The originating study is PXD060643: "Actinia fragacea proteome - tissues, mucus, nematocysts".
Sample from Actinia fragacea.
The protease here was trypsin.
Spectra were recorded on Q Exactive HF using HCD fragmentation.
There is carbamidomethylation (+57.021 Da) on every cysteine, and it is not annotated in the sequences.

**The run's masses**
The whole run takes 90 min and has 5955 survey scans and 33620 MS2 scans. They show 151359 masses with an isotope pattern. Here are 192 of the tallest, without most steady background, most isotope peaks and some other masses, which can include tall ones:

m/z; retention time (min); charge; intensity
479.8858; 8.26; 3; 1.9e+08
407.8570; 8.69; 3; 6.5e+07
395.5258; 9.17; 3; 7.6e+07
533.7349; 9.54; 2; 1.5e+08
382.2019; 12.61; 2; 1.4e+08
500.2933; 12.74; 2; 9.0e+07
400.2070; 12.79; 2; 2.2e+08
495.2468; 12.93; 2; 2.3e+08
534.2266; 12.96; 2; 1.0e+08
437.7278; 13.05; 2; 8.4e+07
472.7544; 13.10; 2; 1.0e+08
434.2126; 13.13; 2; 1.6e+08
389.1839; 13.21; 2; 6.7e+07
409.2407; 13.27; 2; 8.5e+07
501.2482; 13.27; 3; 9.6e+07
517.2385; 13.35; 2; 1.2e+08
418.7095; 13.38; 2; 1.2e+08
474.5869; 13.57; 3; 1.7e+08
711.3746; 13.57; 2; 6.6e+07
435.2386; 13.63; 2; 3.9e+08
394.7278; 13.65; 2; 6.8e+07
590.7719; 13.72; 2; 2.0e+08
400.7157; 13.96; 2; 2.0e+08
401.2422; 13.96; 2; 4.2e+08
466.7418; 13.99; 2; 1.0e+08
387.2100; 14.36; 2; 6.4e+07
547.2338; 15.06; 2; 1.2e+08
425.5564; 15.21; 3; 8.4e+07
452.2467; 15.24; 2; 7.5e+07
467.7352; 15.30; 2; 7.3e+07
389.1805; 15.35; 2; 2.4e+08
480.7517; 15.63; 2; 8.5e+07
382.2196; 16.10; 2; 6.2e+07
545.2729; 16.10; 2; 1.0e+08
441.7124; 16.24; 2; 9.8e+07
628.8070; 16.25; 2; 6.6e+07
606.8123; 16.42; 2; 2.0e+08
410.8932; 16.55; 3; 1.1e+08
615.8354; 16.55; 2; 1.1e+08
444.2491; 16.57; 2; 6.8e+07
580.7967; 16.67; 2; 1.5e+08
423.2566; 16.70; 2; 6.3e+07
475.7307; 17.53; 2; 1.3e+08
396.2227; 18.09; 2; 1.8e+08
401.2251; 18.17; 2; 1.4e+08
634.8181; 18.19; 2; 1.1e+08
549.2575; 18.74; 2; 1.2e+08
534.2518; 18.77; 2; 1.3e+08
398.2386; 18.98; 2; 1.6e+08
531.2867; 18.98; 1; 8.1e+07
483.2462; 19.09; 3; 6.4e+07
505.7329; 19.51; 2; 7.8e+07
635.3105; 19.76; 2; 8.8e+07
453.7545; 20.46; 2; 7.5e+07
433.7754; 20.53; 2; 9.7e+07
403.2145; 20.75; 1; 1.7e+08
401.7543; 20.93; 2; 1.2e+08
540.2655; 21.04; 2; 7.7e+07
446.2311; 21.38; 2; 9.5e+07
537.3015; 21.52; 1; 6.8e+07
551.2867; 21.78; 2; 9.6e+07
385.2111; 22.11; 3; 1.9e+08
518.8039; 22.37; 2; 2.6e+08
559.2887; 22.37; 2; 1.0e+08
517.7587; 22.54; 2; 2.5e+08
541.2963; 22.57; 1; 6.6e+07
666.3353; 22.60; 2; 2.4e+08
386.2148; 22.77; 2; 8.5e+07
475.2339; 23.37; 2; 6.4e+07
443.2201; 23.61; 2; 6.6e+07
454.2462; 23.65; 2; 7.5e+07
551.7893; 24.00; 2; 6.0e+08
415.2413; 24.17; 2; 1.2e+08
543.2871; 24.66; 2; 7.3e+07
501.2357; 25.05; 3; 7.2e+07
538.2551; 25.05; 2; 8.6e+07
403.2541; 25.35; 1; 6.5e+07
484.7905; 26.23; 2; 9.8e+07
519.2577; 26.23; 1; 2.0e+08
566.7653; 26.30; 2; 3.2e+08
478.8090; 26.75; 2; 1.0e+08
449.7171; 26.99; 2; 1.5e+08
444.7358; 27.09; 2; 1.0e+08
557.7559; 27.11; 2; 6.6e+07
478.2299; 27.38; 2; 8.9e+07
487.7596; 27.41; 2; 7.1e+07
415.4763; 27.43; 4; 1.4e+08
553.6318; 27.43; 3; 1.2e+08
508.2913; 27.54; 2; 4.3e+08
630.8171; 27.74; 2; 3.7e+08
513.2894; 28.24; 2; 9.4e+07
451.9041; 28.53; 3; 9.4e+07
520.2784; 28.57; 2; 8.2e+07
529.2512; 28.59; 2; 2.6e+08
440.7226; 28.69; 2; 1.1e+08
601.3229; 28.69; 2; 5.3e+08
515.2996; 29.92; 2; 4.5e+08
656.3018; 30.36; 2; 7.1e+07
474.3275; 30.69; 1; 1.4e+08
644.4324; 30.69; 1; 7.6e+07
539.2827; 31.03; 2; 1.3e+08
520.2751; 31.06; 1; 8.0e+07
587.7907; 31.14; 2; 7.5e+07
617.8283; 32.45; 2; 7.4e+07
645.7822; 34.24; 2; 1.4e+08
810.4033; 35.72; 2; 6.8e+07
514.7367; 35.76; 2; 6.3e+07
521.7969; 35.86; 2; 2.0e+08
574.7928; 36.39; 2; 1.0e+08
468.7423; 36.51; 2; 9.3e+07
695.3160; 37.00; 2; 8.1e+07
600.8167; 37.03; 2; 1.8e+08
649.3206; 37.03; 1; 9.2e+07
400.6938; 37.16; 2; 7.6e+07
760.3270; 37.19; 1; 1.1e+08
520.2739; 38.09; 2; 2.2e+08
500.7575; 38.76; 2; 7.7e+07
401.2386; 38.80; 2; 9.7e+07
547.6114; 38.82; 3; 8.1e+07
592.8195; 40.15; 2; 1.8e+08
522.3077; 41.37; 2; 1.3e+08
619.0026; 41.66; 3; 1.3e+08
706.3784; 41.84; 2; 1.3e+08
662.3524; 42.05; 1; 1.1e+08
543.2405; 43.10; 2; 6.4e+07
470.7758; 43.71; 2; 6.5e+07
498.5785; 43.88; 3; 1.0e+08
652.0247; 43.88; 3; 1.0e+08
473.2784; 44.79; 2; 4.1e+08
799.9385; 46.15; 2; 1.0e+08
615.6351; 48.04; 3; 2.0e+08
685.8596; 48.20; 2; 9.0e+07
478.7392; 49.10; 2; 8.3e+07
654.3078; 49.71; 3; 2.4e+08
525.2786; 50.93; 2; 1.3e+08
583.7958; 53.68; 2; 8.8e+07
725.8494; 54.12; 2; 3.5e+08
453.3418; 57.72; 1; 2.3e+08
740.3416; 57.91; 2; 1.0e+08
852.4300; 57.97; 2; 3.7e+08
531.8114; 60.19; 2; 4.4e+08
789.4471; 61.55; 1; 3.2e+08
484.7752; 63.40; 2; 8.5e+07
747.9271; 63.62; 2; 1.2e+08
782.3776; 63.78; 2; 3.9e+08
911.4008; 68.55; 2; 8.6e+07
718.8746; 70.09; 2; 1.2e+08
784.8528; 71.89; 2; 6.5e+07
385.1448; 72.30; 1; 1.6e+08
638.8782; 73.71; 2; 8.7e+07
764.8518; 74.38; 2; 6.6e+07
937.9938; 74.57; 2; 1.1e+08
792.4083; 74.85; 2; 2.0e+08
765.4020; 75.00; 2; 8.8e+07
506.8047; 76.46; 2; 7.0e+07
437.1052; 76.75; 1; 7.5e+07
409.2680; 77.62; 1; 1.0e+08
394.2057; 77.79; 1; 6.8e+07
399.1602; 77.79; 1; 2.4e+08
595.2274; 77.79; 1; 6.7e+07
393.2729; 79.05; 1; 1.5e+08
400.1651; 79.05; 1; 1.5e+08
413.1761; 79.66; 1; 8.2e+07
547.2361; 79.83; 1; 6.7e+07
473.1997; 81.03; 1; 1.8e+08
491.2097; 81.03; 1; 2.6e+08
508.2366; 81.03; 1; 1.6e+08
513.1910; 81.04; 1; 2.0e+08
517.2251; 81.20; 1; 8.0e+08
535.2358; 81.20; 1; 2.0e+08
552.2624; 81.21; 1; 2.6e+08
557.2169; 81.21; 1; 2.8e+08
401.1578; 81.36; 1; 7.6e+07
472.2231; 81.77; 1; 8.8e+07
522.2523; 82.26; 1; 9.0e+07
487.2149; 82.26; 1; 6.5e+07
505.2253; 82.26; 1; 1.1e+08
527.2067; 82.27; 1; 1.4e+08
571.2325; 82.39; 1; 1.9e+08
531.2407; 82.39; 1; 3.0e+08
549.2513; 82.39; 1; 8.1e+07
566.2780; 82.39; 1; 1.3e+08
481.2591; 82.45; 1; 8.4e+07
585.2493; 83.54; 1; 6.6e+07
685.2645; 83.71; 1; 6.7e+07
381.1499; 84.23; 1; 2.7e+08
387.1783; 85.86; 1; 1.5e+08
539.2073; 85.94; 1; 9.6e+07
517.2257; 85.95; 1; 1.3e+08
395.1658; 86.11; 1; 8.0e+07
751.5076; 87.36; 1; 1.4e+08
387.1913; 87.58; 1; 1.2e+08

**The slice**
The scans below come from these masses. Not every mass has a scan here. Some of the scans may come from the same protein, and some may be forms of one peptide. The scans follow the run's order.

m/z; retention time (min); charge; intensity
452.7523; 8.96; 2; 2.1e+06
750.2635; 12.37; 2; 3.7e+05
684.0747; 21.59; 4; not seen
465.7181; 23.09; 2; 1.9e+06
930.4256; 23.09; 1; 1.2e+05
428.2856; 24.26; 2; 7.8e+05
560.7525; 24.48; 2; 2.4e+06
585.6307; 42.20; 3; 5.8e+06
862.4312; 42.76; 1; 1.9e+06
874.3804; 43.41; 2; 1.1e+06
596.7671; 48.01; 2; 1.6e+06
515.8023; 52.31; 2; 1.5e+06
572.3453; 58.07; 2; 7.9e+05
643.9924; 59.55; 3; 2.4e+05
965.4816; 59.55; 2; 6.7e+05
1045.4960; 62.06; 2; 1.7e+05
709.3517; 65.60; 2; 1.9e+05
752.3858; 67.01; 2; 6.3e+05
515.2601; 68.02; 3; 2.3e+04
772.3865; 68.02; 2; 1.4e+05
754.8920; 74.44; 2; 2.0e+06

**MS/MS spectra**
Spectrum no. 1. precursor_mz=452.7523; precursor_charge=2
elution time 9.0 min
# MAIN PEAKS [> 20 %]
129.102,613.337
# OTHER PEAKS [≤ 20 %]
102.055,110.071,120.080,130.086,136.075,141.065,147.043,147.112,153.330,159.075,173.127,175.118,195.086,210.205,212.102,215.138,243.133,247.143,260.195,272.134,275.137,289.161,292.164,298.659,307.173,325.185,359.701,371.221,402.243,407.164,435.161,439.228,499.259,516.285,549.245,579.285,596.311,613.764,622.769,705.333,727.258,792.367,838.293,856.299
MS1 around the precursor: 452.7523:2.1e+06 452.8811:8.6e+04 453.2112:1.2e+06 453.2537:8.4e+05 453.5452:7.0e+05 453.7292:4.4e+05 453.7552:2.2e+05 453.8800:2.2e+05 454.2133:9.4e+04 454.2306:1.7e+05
Fragment matches: y5 (613.337); imm Y (136.075); y5^2+ (307.173); y5-17 (596.311); b2 (292.164); y6^2+ (371.221); y4 (516.285); y1 (175.118); internal PN (212.102); b2-17 (275.137); y3 (402.243); internal PNI (325.185); y2 (289.161); y5-17^2+ (298.659); y4-17 (499.259); y2-17 (272.134); internal PNIN (439.228)
Suggested sequence: YKPNINR
Chance of being right: 0.99
From: Proteasome subunit beta (LOC116289355, A0A6P8HAD0, Actinia tenebrosa)

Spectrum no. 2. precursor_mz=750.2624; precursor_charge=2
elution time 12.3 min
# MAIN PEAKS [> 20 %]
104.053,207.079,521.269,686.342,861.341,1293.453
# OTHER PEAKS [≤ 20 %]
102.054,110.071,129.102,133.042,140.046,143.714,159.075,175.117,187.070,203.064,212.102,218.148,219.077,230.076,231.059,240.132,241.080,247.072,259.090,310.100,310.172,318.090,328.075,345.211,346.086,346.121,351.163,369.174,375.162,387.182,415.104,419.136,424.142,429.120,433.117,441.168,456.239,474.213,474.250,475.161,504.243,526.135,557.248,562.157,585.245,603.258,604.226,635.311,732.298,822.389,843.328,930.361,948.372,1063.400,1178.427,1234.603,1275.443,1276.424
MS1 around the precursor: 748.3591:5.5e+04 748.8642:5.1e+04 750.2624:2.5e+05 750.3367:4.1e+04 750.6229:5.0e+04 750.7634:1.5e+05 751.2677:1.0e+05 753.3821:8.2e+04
Fragment matches: b11 (1293.453); imm M (104.053); b7 (861.341); y2 (207.079); b6 (732.298); internal SDDD (433.117); b5 (603.258); b11-18 (1275.443); b8 (948.372); internal DDD (346.086); b10 (1178.427); b9 (1063.400); b3 (387.182); internal SD (203.064); internal DM (247.072); internal DD (231.059); internal DM-28 (219.077); b5-18 (585.245); imm E (102.054); internal EES (346.121); internal EE (259.090); b4 (474.213); b2-18 (240.132); internal EESE (475.161); internal SDD (318.090); b11-17 (1276.424); b7-18 (843.328); b8-18 (930.361); internal EE-18 (241.080); b3-18 (369.174)
Suggested sequence: KEESEEESDDDMG
Chance of being right: 0.90
From: Large ribosomal subunit protein P1 (LOC116286508, A0A6P8H8Z8, Actinia tenebrosa)

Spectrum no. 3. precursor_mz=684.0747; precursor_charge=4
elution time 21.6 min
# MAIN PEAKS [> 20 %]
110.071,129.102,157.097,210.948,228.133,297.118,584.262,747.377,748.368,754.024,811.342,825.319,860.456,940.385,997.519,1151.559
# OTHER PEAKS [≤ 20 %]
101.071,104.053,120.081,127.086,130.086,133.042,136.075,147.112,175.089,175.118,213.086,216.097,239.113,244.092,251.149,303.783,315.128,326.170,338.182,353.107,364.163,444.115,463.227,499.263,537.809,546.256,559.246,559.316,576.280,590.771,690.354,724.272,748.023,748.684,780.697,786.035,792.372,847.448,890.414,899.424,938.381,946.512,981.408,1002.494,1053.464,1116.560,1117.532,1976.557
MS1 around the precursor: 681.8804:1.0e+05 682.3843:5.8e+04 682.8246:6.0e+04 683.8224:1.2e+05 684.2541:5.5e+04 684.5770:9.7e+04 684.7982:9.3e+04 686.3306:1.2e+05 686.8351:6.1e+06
Fragment matches: a2 (129.102); y7 (747.377); b2 (157.097); b3 (228.133); b11-18^2+ (584.262); imm H (110.071); y8 (860.456); y21^3+ (754.024); y9 (997.519); y17-18^2+ (890.414); y5 (559.316); imm Q (101.071); y17^2+ (899.424); internal HI (251.149); imm M (104.053); y1 (175.118); y9^2+ (499.263); internal PVEH (463.227); y6 (690.354); internal PVE (326.170)
Suggested sequence: GVAMNPVEHP[Oxidation]HGGGNHQHIGMPSTVR via the M+1 peak
Chance of being right: 0.60
Lower-ranked matches: GVAM[Oxidation]NPVEHPHGGGNHQHIGMPSTVR via the M+1 peak, probability 0.10; GVAMNPVEHPH[Oxidation]GGGNHQHIGMPSTVR via the M+1 peak, probability 0.05; GVAMNPVEHPHGGGNH[Oxidation]QHIGMPSTVR via the M+1 peak, probability 0.05; something unlisted, probability 0.20
The site of the modification is ambiguous.
From: Large ribosomal subunit protein uL2 (LOC116300781, A0A6P8IFR2, Actinia tenebrosa), if the peptide is right

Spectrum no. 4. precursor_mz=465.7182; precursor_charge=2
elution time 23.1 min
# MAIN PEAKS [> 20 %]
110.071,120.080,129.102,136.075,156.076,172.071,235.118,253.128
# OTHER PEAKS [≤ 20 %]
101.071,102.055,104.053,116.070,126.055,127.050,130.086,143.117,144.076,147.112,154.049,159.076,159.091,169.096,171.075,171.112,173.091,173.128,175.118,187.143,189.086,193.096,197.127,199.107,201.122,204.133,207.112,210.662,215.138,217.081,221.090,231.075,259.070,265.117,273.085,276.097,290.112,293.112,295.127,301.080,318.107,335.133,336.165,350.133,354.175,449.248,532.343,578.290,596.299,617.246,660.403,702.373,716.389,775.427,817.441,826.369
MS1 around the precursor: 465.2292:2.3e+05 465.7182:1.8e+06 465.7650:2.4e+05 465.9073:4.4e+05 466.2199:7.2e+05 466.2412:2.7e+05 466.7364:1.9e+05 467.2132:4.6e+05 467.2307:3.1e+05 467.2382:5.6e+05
Fragment matches: y2 (253.128); imm Y (136.075); y1 (156.076); y2-18 (235.118); b2 (172.071); imm H (110.071); y5-18 (578.290); b3 (335.133); y5 (596.299); a2 (144.076); internal GY-28 (193.096); imm E (102.055); y3 (354.175); internal TP-28 (171.112); internal LT (215.138); b3-17 (318.107); y4-18 (449.248); internal YE (293.112); internal GY (221.090); internal YE-28 (265.117); internal LT-18 (197.127); internal LT-28 (187.143); internal GYE (350.133); y3-18 (336.165); internal TP (199.107)
Suggested sequence: NGYELTPH
Chance of being right: 0.98
From: Proteasome subunit beta (LOC116289355, A0A6P8HAD0, Actinia tenebrosa)

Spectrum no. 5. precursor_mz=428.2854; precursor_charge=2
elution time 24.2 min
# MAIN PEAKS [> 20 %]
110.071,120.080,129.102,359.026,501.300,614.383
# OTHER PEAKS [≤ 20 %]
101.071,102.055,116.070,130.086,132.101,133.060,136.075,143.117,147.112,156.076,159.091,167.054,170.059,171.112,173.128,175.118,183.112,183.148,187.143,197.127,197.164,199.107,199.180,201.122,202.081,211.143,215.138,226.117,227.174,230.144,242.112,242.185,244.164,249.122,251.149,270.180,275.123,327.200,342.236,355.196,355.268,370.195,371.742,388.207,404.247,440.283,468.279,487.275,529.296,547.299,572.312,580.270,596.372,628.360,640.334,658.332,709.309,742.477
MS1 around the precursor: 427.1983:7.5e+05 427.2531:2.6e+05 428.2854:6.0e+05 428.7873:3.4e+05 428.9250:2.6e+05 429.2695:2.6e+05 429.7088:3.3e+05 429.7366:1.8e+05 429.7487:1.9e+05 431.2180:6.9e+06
Fragment matches: y1-18 (129.102); y6 (614.383); y5 (501.300); y1 (147.112); b2 (242.185); y1-17 (130.086); b5^2+ (270.180); y7 (742.477); internal LPSG (355.196); b3 (355.268); b6 (596.372); y7^2+ (371.742); internal PSG (242.112); y4 (404.247)
Suggested sequence: LKLPSGIK
Chance of being right: 0.95
From: Large ribosomal subunit protein uL2 (LOC116300781, A0A6P8IFR2, Actinia tenebrosa)

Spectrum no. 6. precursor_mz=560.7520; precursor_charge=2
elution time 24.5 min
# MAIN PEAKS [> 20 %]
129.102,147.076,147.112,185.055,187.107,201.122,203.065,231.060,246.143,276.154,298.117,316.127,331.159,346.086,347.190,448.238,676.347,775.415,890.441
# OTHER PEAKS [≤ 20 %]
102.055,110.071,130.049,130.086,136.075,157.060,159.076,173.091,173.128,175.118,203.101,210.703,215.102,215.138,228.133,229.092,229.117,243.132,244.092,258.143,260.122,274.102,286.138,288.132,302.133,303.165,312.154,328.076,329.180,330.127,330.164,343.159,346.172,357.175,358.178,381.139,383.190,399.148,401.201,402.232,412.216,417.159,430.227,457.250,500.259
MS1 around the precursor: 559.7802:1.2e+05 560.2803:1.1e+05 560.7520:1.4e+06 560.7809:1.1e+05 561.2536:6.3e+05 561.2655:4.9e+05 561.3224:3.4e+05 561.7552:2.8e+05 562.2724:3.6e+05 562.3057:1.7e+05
Fragment matches: y6 (676.347); b3 (346.086); b2 (231.060); a2 (203.065); y4 (448.238); y8 (890.441); y7 (775.415); y3 (347.190); internal DI-28 (201.122); y1 (147.112); internal DV-28 (187.107); y2 (276.154); y1-18 (129.102); internal DI (229.117); y2-18 (258.143); y4-18 (430.227); internal DDV (330.127); y1-17 (130.086); b3-18 (328.076); internal TAE (302.133); imm E (102.055); y3-17 (330.164); internal IT (215.138); y3-18 (329.180); internal TA (173.091); internal DV (215.102); internal DITA (401.201)
Suggested sequence: DDDVDITAEK
Chance of being right: 0.99
From: Large ribosomal subunit protein P1 (LOC116286508, A0A6P8H8Z8, Actinia tenebrosa)

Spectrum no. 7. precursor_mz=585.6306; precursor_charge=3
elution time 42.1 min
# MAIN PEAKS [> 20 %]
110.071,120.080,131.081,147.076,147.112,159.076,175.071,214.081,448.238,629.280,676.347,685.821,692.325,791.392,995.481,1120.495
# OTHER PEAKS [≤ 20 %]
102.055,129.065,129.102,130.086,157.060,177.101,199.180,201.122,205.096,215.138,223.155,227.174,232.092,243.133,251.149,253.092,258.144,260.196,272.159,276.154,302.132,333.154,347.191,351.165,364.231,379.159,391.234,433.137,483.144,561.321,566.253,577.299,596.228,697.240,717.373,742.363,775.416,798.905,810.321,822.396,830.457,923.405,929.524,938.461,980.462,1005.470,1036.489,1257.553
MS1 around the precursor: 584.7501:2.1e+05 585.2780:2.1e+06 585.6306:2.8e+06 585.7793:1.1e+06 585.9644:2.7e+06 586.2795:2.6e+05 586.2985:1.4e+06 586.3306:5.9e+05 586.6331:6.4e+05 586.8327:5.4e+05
Against scan 6, this peptide measures about 634.38 Da heavier. Recurring here: scan 6's y1, y2, y3, y4, y6 and y7. Moved by the same mass: scan 6's b3 to 980.462 (b9 here).
Fragment matches: a2 (131.081); y11^2+ (629.280); b2 (159.076); y4 (448.238); y10 (1120.495); y6 (676.347); y12^2+ (685.821); y1 (147.112); imm H (110.071); internal LI-28 (199.180); y3 (347.191); y5 (561.321); internal LH (251.149); b3 (272.159); y2-18 (258.144); b9 (980.462); y1-18 (129.102); internal LI (227.174); y2 (276.154); imm E (102.055); y11 (1257.553); y14^2+ (798.905); y13^2+ (742.363); internal HDDD (483.144); y1-17 (130.086); internal IT (215.138); y9 (1005.470); internal TAE (302.132); y7 (775.416); internal HD (253.092); internal LH-28 (223.155); internal ILH (364.231)
Suggested sequence: SALILHDDDVDITAEK
Chance of being right: 0.99
From: Large ribosomal subunit protein P1 (LOC116286508, A0A6P8H8Z8, Actinia tenebrosa)

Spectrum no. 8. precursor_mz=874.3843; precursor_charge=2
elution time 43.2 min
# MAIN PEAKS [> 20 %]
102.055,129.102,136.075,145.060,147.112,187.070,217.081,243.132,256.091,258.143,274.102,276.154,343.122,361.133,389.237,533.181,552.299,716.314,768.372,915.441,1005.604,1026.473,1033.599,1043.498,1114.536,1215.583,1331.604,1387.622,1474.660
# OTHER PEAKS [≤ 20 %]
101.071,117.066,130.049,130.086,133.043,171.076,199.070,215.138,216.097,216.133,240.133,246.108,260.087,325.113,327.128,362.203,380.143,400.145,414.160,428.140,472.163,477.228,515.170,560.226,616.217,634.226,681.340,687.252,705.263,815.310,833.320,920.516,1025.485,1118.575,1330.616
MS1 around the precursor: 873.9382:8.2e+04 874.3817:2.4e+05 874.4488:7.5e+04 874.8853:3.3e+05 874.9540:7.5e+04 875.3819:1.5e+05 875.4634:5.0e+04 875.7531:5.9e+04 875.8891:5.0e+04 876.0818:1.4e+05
Fragment matches: b3 (274.102); y7 (915.441); y6 (768.372); y9 (1114.536); b2 (145.060); y8 (1043.498); y4 (552.299); imm E (102.055); y12 (1387.622); y2 (276.154); y10 (1215.583); y2-18 (258.143); y1-18 (129.102); y3 (389.237); y1 (147.112); y13 (1474.660); y8-17 (1026.473); b4 (361.133); internal ES (217.081); b3-18 (256.091); internal GE (187.070); b4-18 (343.122); b6 (533.181); internal IE (243.132); imm Y (136.075); y11 (1330.616); internal SGD (260.087); internal ES-18 (199.070); y5 (681.340); b6-18 (515.170); b8-18 (687.252); a2 (117.066); internal SEY (380.143); imm Q (101.071); b5-18 (400.145); a3 (246.108); b7 (634.226); y1-17 (130.086); internal IE-28 (215.138); b7-18 (616.217); b9-18 (815.310); b8 (705.263); y8-18 (1025.485); b9 (833.320)
Suggested sequence: SGESGDTAQFSEYIEK
Chance of being right: 0.99
From: Proteasome subunit beta (LOC116289355, A0A6P8HAD0, Actinia tenebrosa)

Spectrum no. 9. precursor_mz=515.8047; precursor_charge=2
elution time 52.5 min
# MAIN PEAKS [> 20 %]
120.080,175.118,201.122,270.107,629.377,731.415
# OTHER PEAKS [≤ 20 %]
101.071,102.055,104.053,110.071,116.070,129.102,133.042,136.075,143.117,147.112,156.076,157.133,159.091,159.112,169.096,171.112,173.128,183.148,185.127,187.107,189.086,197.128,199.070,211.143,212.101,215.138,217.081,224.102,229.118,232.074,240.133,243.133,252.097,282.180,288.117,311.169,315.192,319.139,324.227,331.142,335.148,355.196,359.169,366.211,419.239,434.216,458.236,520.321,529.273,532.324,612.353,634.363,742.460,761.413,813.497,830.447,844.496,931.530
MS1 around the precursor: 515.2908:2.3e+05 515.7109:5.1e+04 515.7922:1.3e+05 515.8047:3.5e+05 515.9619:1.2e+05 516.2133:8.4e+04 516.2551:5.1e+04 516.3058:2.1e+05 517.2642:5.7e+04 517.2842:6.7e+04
Fragment matches: y6 (731.415); imm F (120.080); y1 (175.118); y6^2+ (366.211); b2 (187.107); y8 (931.530); y5 (634.363); a2 (159.112); y4 (520.321); b2-18 (169.096); y7 (844.496); b3-18 (282.180); internal PNF (359.169); internal PNFV (458.236)
Suggested sequence: VSLPNFVVR
Chance of being right: 0.99
From: Proteasome subunit beta (LOC116289355, A0A6P8HAD0, Actinia tenebrosa)

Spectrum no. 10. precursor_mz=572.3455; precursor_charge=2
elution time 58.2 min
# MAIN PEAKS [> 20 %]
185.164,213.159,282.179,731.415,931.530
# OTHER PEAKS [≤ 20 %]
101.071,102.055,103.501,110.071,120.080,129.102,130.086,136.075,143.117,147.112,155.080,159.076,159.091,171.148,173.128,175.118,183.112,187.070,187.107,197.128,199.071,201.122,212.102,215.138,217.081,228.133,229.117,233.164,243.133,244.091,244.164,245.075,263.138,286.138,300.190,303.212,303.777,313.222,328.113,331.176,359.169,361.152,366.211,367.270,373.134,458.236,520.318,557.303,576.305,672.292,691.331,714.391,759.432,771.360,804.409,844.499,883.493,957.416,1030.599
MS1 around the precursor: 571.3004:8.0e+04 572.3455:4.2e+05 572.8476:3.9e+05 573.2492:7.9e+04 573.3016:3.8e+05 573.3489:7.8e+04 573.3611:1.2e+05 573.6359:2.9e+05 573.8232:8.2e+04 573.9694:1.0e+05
Against scan 9, the neutral mass is about 113.08 Da heavier. Recurring here: that scan's y1, y4, y6, y6^2+, y7 and y8. Shifted by that mass: scan 9's b2 to 300.190 (b3 here).
Fragment matches: y8 (931.530); y6 (731.415); a2 (185.164); b2 (213.159); b3-18 (282.179); imm F (120.080); b3 (300.190); y1 (175.118); internal SL (201.122); y6^2+ (366.211); y9 (1030.599); y7 (844.499); internal PN (212.102); internal PNF (359.169); internal SL-28 (173.128); internal PNFV (458.236); y6-17 (714.391); internal VS (187.107); internal SL-18 (183.112); y4 (520.318); internal PNFVV (557.303)
Suggested sequence: IVSLPNFVVR
Chance of being right: 0.99
From: Proteasome subunit beta (LOC116289355, A0A6P8HAD0, Actinia tenebrosa)

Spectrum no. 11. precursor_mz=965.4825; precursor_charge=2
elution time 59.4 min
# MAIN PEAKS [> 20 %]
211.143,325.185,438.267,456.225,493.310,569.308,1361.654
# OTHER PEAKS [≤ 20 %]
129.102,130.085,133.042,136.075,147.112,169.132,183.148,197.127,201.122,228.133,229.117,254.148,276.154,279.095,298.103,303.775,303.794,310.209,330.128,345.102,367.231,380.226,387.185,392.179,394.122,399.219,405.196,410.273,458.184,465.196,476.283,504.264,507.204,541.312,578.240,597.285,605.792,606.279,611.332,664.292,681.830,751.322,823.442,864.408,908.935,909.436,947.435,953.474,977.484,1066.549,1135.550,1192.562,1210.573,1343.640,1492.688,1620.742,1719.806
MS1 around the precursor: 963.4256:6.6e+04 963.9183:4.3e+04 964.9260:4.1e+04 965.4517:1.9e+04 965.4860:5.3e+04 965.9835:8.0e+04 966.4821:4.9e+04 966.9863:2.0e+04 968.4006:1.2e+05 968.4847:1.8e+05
Fragment matches: y12 (1361.654); internal PVGA (325.185); b2 (211.143); b5 (438.267); internal PVGAM (456.225); b6 (569.308); y6 (751.322); a2 (183.148); a5 (410.273); y13 (1492.688); y7 (864.408); a6 (541.312); y15 (1620.742); internal PVG (254.148); y10 (1135.550); internal PV-28 (169.132); b4 (367.231); internal PV (197.127); y17^2+ isotope (909.436); y1 (147.112); internal IS (201.122); internal VE (229.117); internal VGA (228.133); y8 (977.484); internal PEGTII (611.332); y3-18 (387.185); y2 (276.154); imm C(cam) (133.042); y4 (504.264); y1-17 (130.085); y5 (664.292); y17^2+ (908.935); b11 (1066.549); y1-18 (129.102); y12-18 (1343.640); b10 (953.474); y3 (405.196); b3 (310.209); y16 (1719.806)
Suggested sequence: LPVGAMPEGTIISCVEEK
Chance of being right: 0.99
From: Large ribosomal subunit protein uL2 (LOC116300781, A0A6P8IFR2, Actinia tenebrosa)

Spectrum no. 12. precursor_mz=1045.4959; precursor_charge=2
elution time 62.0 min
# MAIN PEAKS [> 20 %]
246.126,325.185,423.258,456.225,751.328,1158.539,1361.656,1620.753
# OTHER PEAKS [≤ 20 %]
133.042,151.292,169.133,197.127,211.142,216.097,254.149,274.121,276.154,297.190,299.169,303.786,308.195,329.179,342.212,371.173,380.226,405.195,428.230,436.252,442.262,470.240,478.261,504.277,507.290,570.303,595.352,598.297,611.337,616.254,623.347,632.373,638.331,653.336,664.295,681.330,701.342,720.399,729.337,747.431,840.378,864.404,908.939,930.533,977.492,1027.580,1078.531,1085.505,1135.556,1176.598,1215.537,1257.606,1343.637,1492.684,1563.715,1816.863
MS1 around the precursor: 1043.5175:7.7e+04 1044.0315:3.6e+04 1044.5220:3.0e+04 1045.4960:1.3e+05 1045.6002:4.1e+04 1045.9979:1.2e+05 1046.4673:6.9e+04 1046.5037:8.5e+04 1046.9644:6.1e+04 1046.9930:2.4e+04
Against scan 11, the neutral mass is about 160.03 Da heavier. Shared peaks include scan 11's y6, y7, y8, y10, y12, y13, y15 and y17^2+. Shifted by that mass: that scan's b2 to 371.173 (b3 here), b3 to 470.240 (b4 here), b5 to 598.297 (b6 here), b6 to 729.337 (b7 here).
Fragment matches: y12 (1361.656); internal PVGA (325.185); a2 (246.126); y15 (1620.753); internal PVGAM (456.225); y6 (751.328); internal PV-28 (169.133); y13 (1492.684); y17^2+ (908.939); b2 (274.121); internal PVG (254.149); b6 (598.297); y10 (1135.556); y17 (1816.863); y7 (864.404); internal PV (197.127); y14 (1563.715); b3 (371.173); a7 (701.342); a6 (570.303); y8 (977.492); b7 (729.337); internal LP (211.142); internal PEGTII (611.337); y12^2+ (681.330); b4 (470.240); y5 (664.295); y9 (1078.531); y12-18 (1343.637); y3 (405.195); a1 (133.042); y2 (276.154)
Suggested sequence: CLPVGAMPEGTIISCVEEK
Chance of being right: 0.99
From: Large ribosomal subunit protein uL2 (LOC116300781, A0A6P8IFR2, Actinia tenebrosa)

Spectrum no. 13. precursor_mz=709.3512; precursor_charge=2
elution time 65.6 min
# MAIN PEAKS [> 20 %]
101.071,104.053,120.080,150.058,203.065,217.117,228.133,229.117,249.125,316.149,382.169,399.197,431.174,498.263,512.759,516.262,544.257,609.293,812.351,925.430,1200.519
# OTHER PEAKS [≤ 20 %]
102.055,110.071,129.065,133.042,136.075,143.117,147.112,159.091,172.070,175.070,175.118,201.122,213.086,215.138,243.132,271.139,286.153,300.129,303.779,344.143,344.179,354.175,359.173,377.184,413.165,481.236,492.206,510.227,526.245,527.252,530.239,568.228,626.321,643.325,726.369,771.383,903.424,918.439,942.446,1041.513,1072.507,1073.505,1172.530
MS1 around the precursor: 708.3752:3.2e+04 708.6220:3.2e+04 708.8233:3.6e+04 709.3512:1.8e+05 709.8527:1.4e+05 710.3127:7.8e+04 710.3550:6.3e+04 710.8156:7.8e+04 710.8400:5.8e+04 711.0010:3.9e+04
Fragment matches: b4 (431.174); y1 (150.058); b5 (544.257); y2 (249.125); internal VQGN (399.197); imm Q (101.071); b2 (203.065); a5 (516.262); imm M (104.053); b3 (316.149); b9 (942.446); b10 (1041.513); internal GNV (271.139); internal DLD (344.143); internal QGN (300.129); b6 (643.325); b7 (771.383); b4-18 (413.165); y3 (377.184); a2 (175.070); y3-18 (359.173); b5-18 (526.245)
Suggested sequence: SDLDIVQGNVQVM
Chance of being right: 0.99
From: TOM1-like protein 2 isoform X1 (LOC116306054, A0A6P8IXP1, Actinia tenebrosa)

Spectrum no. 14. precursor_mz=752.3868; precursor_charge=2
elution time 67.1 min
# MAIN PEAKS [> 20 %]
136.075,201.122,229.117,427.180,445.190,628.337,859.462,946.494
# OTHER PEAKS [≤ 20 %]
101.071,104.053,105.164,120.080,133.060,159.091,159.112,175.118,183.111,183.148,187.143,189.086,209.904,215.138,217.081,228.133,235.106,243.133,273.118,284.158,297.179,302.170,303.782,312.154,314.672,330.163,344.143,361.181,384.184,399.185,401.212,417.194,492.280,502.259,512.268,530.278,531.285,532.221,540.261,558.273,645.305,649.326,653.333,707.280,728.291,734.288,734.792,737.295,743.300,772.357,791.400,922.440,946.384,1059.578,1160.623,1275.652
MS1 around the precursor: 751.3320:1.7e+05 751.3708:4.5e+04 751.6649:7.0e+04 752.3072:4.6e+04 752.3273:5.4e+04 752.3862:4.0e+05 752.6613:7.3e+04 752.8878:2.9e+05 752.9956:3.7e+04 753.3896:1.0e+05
Fragment matches: y7 (859.462); y8 (946.494); a2 (201.122); b2 (229.117); b4 (445.190); b4-18 (427.180); y9 (1059.578); b3 (344.143); y1 (175.118); internal DT (217.081); y5 (649.326); y3 (401.212); y11 (1275.652); y10 (1160.623); internal LDT-18 (312.154); y4 (502.259); internal TL (215.138); b5-18 (540.261); internal LDT (330.163); b6 (645.305); internal TL-28 (187.143); y3-17 (384.184); imm F (120.080); a4 (417.194); a5 (530.278); internal DT-28 (189.086); internal TLS-18 (284.158); internal TLS (302.170); b5 (558.273)
Suggested sequence: DLDTLSPIFTPER
Chance of being right: 0.99
From: TOM1-like protein 2 isoform X1 (LOC116306054, A0A6P8IXP1, Actinia tenebrosa)

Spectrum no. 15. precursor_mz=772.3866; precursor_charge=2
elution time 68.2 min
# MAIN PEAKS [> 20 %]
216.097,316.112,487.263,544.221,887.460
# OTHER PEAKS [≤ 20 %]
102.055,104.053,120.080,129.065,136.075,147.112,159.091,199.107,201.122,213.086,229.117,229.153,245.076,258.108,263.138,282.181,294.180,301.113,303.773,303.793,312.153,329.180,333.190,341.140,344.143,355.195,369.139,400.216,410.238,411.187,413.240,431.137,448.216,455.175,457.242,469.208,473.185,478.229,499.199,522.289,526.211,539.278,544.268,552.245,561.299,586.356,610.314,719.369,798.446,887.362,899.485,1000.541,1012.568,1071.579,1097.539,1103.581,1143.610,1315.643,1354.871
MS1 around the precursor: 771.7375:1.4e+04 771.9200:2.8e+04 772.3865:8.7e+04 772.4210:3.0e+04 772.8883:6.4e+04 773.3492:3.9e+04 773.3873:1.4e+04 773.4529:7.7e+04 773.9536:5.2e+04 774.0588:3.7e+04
Fragment matches: y8 (887.460); internal DEA (316.112); b5 (544.221); a2 (201.122); b2 (229.117); y9 (1000.541); b3 (344.143); b4 (473.185); internal PALQEA (610.314); b5-18 (526.211); y1 (147.112); y4 (478.229); y10 (1071.579); internal AIP (282.181); internal PALQE (539.278); internal PALQ (410.238); y12 (1315.643); imm M (104.053); b4-18 (455.175); imm E (102.055); y6 (719.369)
Suggested sequence: DLDEAIPALQEAMK
Chance of being right: 0.98
From: Dynein heavy chain 2, axonemal-like (LOC116301988, A0A6P8IJY6, Actinia tenebrosa)

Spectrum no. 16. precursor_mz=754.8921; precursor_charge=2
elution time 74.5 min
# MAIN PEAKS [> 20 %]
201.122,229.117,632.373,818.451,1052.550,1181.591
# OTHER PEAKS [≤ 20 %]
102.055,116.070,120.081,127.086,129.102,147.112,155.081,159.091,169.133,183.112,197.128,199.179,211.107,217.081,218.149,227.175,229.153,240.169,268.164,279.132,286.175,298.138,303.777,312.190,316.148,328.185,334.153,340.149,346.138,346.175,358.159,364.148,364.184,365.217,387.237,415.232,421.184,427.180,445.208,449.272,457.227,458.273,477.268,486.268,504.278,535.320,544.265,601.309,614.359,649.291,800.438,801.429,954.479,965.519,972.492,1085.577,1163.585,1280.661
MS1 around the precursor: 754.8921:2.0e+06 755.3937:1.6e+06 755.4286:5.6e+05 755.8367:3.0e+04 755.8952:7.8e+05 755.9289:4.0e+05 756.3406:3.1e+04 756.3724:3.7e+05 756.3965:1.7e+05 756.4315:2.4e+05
Fragment matches: b2 (229.117); y6 (632.373); a2 (201.122); y7 (818.451); y9 (1052.550); y10 (1181.591); y11 (1280.661); y3 (365.217); b3 (328.185); y8 (965.519); internal PGLFA (486.268); internal PGL (268.164); imm E (102.055); imm F (120.081); internal PGLF (415.232); y1 (147.112); imm W (159.091); internal PG (155.081); y2 (218.149); internal VES-18 (298.138); internal EVE (358.159); y5 (535.320); y10-18 (1163.585); internal VES (316.148); internal ESF (364.148); internal ESF-18 (346.138); b2-18 (211.107); internal EVE-18 (340.149); b4 (457.227); y7-17 (801.429); internal FW (334.153); internal PG-28 (127.086); internal ES (217.081); y1-18 (129.102); internal SFW (421.184)
Suggested sequence: VEVESFWPGLFAK
Chance of being right: 0.99
From: Large ribosomal subunit protein P1 (LOC116286508, A0A6P8H8Z8, Actinia tenebrosa)

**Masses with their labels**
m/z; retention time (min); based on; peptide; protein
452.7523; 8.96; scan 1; YKPNINR; Proteasome subunit beta (A0A6P8HAD0)
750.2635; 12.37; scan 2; KEESEEESDDDMG; Large ribosomal subunit protein P1 (A0A6P8H8Z8)
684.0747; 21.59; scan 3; GVAMNPVEHP[Oxidation]HGGGNHQHIGMPSTVR via the M+1 peak (uncertain); Large ribosomal subunit protein uL2 (A0A6P8IFR2), if the peptide is right
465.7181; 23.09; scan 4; NGYELTPH; Proteasome subunit beta (A0A6P8HAD0)
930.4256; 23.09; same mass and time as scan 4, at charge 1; NGYELTPH; Proteasome subunit beta (A0A6P8HAD0)
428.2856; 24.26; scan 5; LKLPSGIK; Large ribosomal subunit protein uL2 (A0A6P8IFR2)
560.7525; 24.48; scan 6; DDDVDITAEK; Large ribosomal subunit protein P1 (A0A6P8H8Z8)
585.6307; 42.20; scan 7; SALILHDDDVDITAEK; Large ribosomal subunit protein P1 (A0A6P8H8Z8)
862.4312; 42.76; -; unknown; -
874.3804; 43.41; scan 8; SGESGDTAQFSEYIEK; Proteasome subunit beta (A0A6P8HAD0)
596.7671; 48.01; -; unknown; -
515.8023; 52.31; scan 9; VSLPNFVVR; Proteasome subunit beta (A0A6P8HAD0)
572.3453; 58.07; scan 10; IVSLPNFVVR; Proteasome subunit beta (A0A6P8HAD0)
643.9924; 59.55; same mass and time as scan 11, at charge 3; LPVGAMPEGTIISCVEEK; Large ribosomal subunit protein uL2 (A0A6P8IFR2)
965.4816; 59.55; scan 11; LPVGAMPEGTIISCVEEK; Large ribosomal subunit protein uL2 (A0A6P8IFR2)
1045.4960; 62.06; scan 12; CLPVGAMPEGTIISCVEEK; Large ribosomal subunit protein uL2 (A0A6P8IFR2)
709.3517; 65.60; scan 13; SDLDIVQGNVQVM; TOM1-like protein 2 isoform X1 (A0A6P8IXP1)
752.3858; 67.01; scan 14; DLDTLSPIFTPER; TOM1-like protein 2 isoform X1 (A0A6P8IXP1)
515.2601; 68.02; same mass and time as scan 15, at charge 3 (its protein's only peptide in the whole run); DLDEAIPALQEAMK; Dynein heavy chain 2, axonemal-like (A0A6P8IJY6) (rests on one peptide)
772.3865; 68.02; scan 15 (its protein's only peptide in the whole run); DLDEAIPALQEAMK; Dynein heavy chain 2, axonemal-like (A0A6P8IJY6) (rests on one peptide)
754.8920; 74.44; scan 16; VEVESFWPGLFAK; Large ribosomal subunit protein P1 (A0A6P8H8Z8)

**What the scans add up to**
- Scans 1, 4, 8, 9 and 10: 5 peptides of Proteasome subunit beta (LOC116289355, A0A6P8HAD0, Actinia tenebrosa). These scans cover residues 47-62, 71-78, 146-152 and 171-180 of its 196 residues.
- Scans 2, 6, 7 and 16: 4 peptides of Large ribosomal subunit protein P1 (LOC116286508, A0A6P8H8Z8, Actinia tenebrosa). These scans cover residues 12-27, 37-49 and 94-106 of its 111 residues.
- Scans 5, 11 and 12: 3 peptides of Large ribosomal subunit protein uL2 (LOC116300781, A0A6P8IFR2, Actinia tenebrosa). These scans cover residues 101-119 and 148-155 of its 258 residues. Scan 3 may belong here too.
- Scans 13 and 14: 2 peptides of TOM1-like protein 2 isoform X1 (LOC116306054, A0A6P8IXP1, Actinia tenebrosa). These scans cover residues 155-167 and 226-238 of its 553 residues.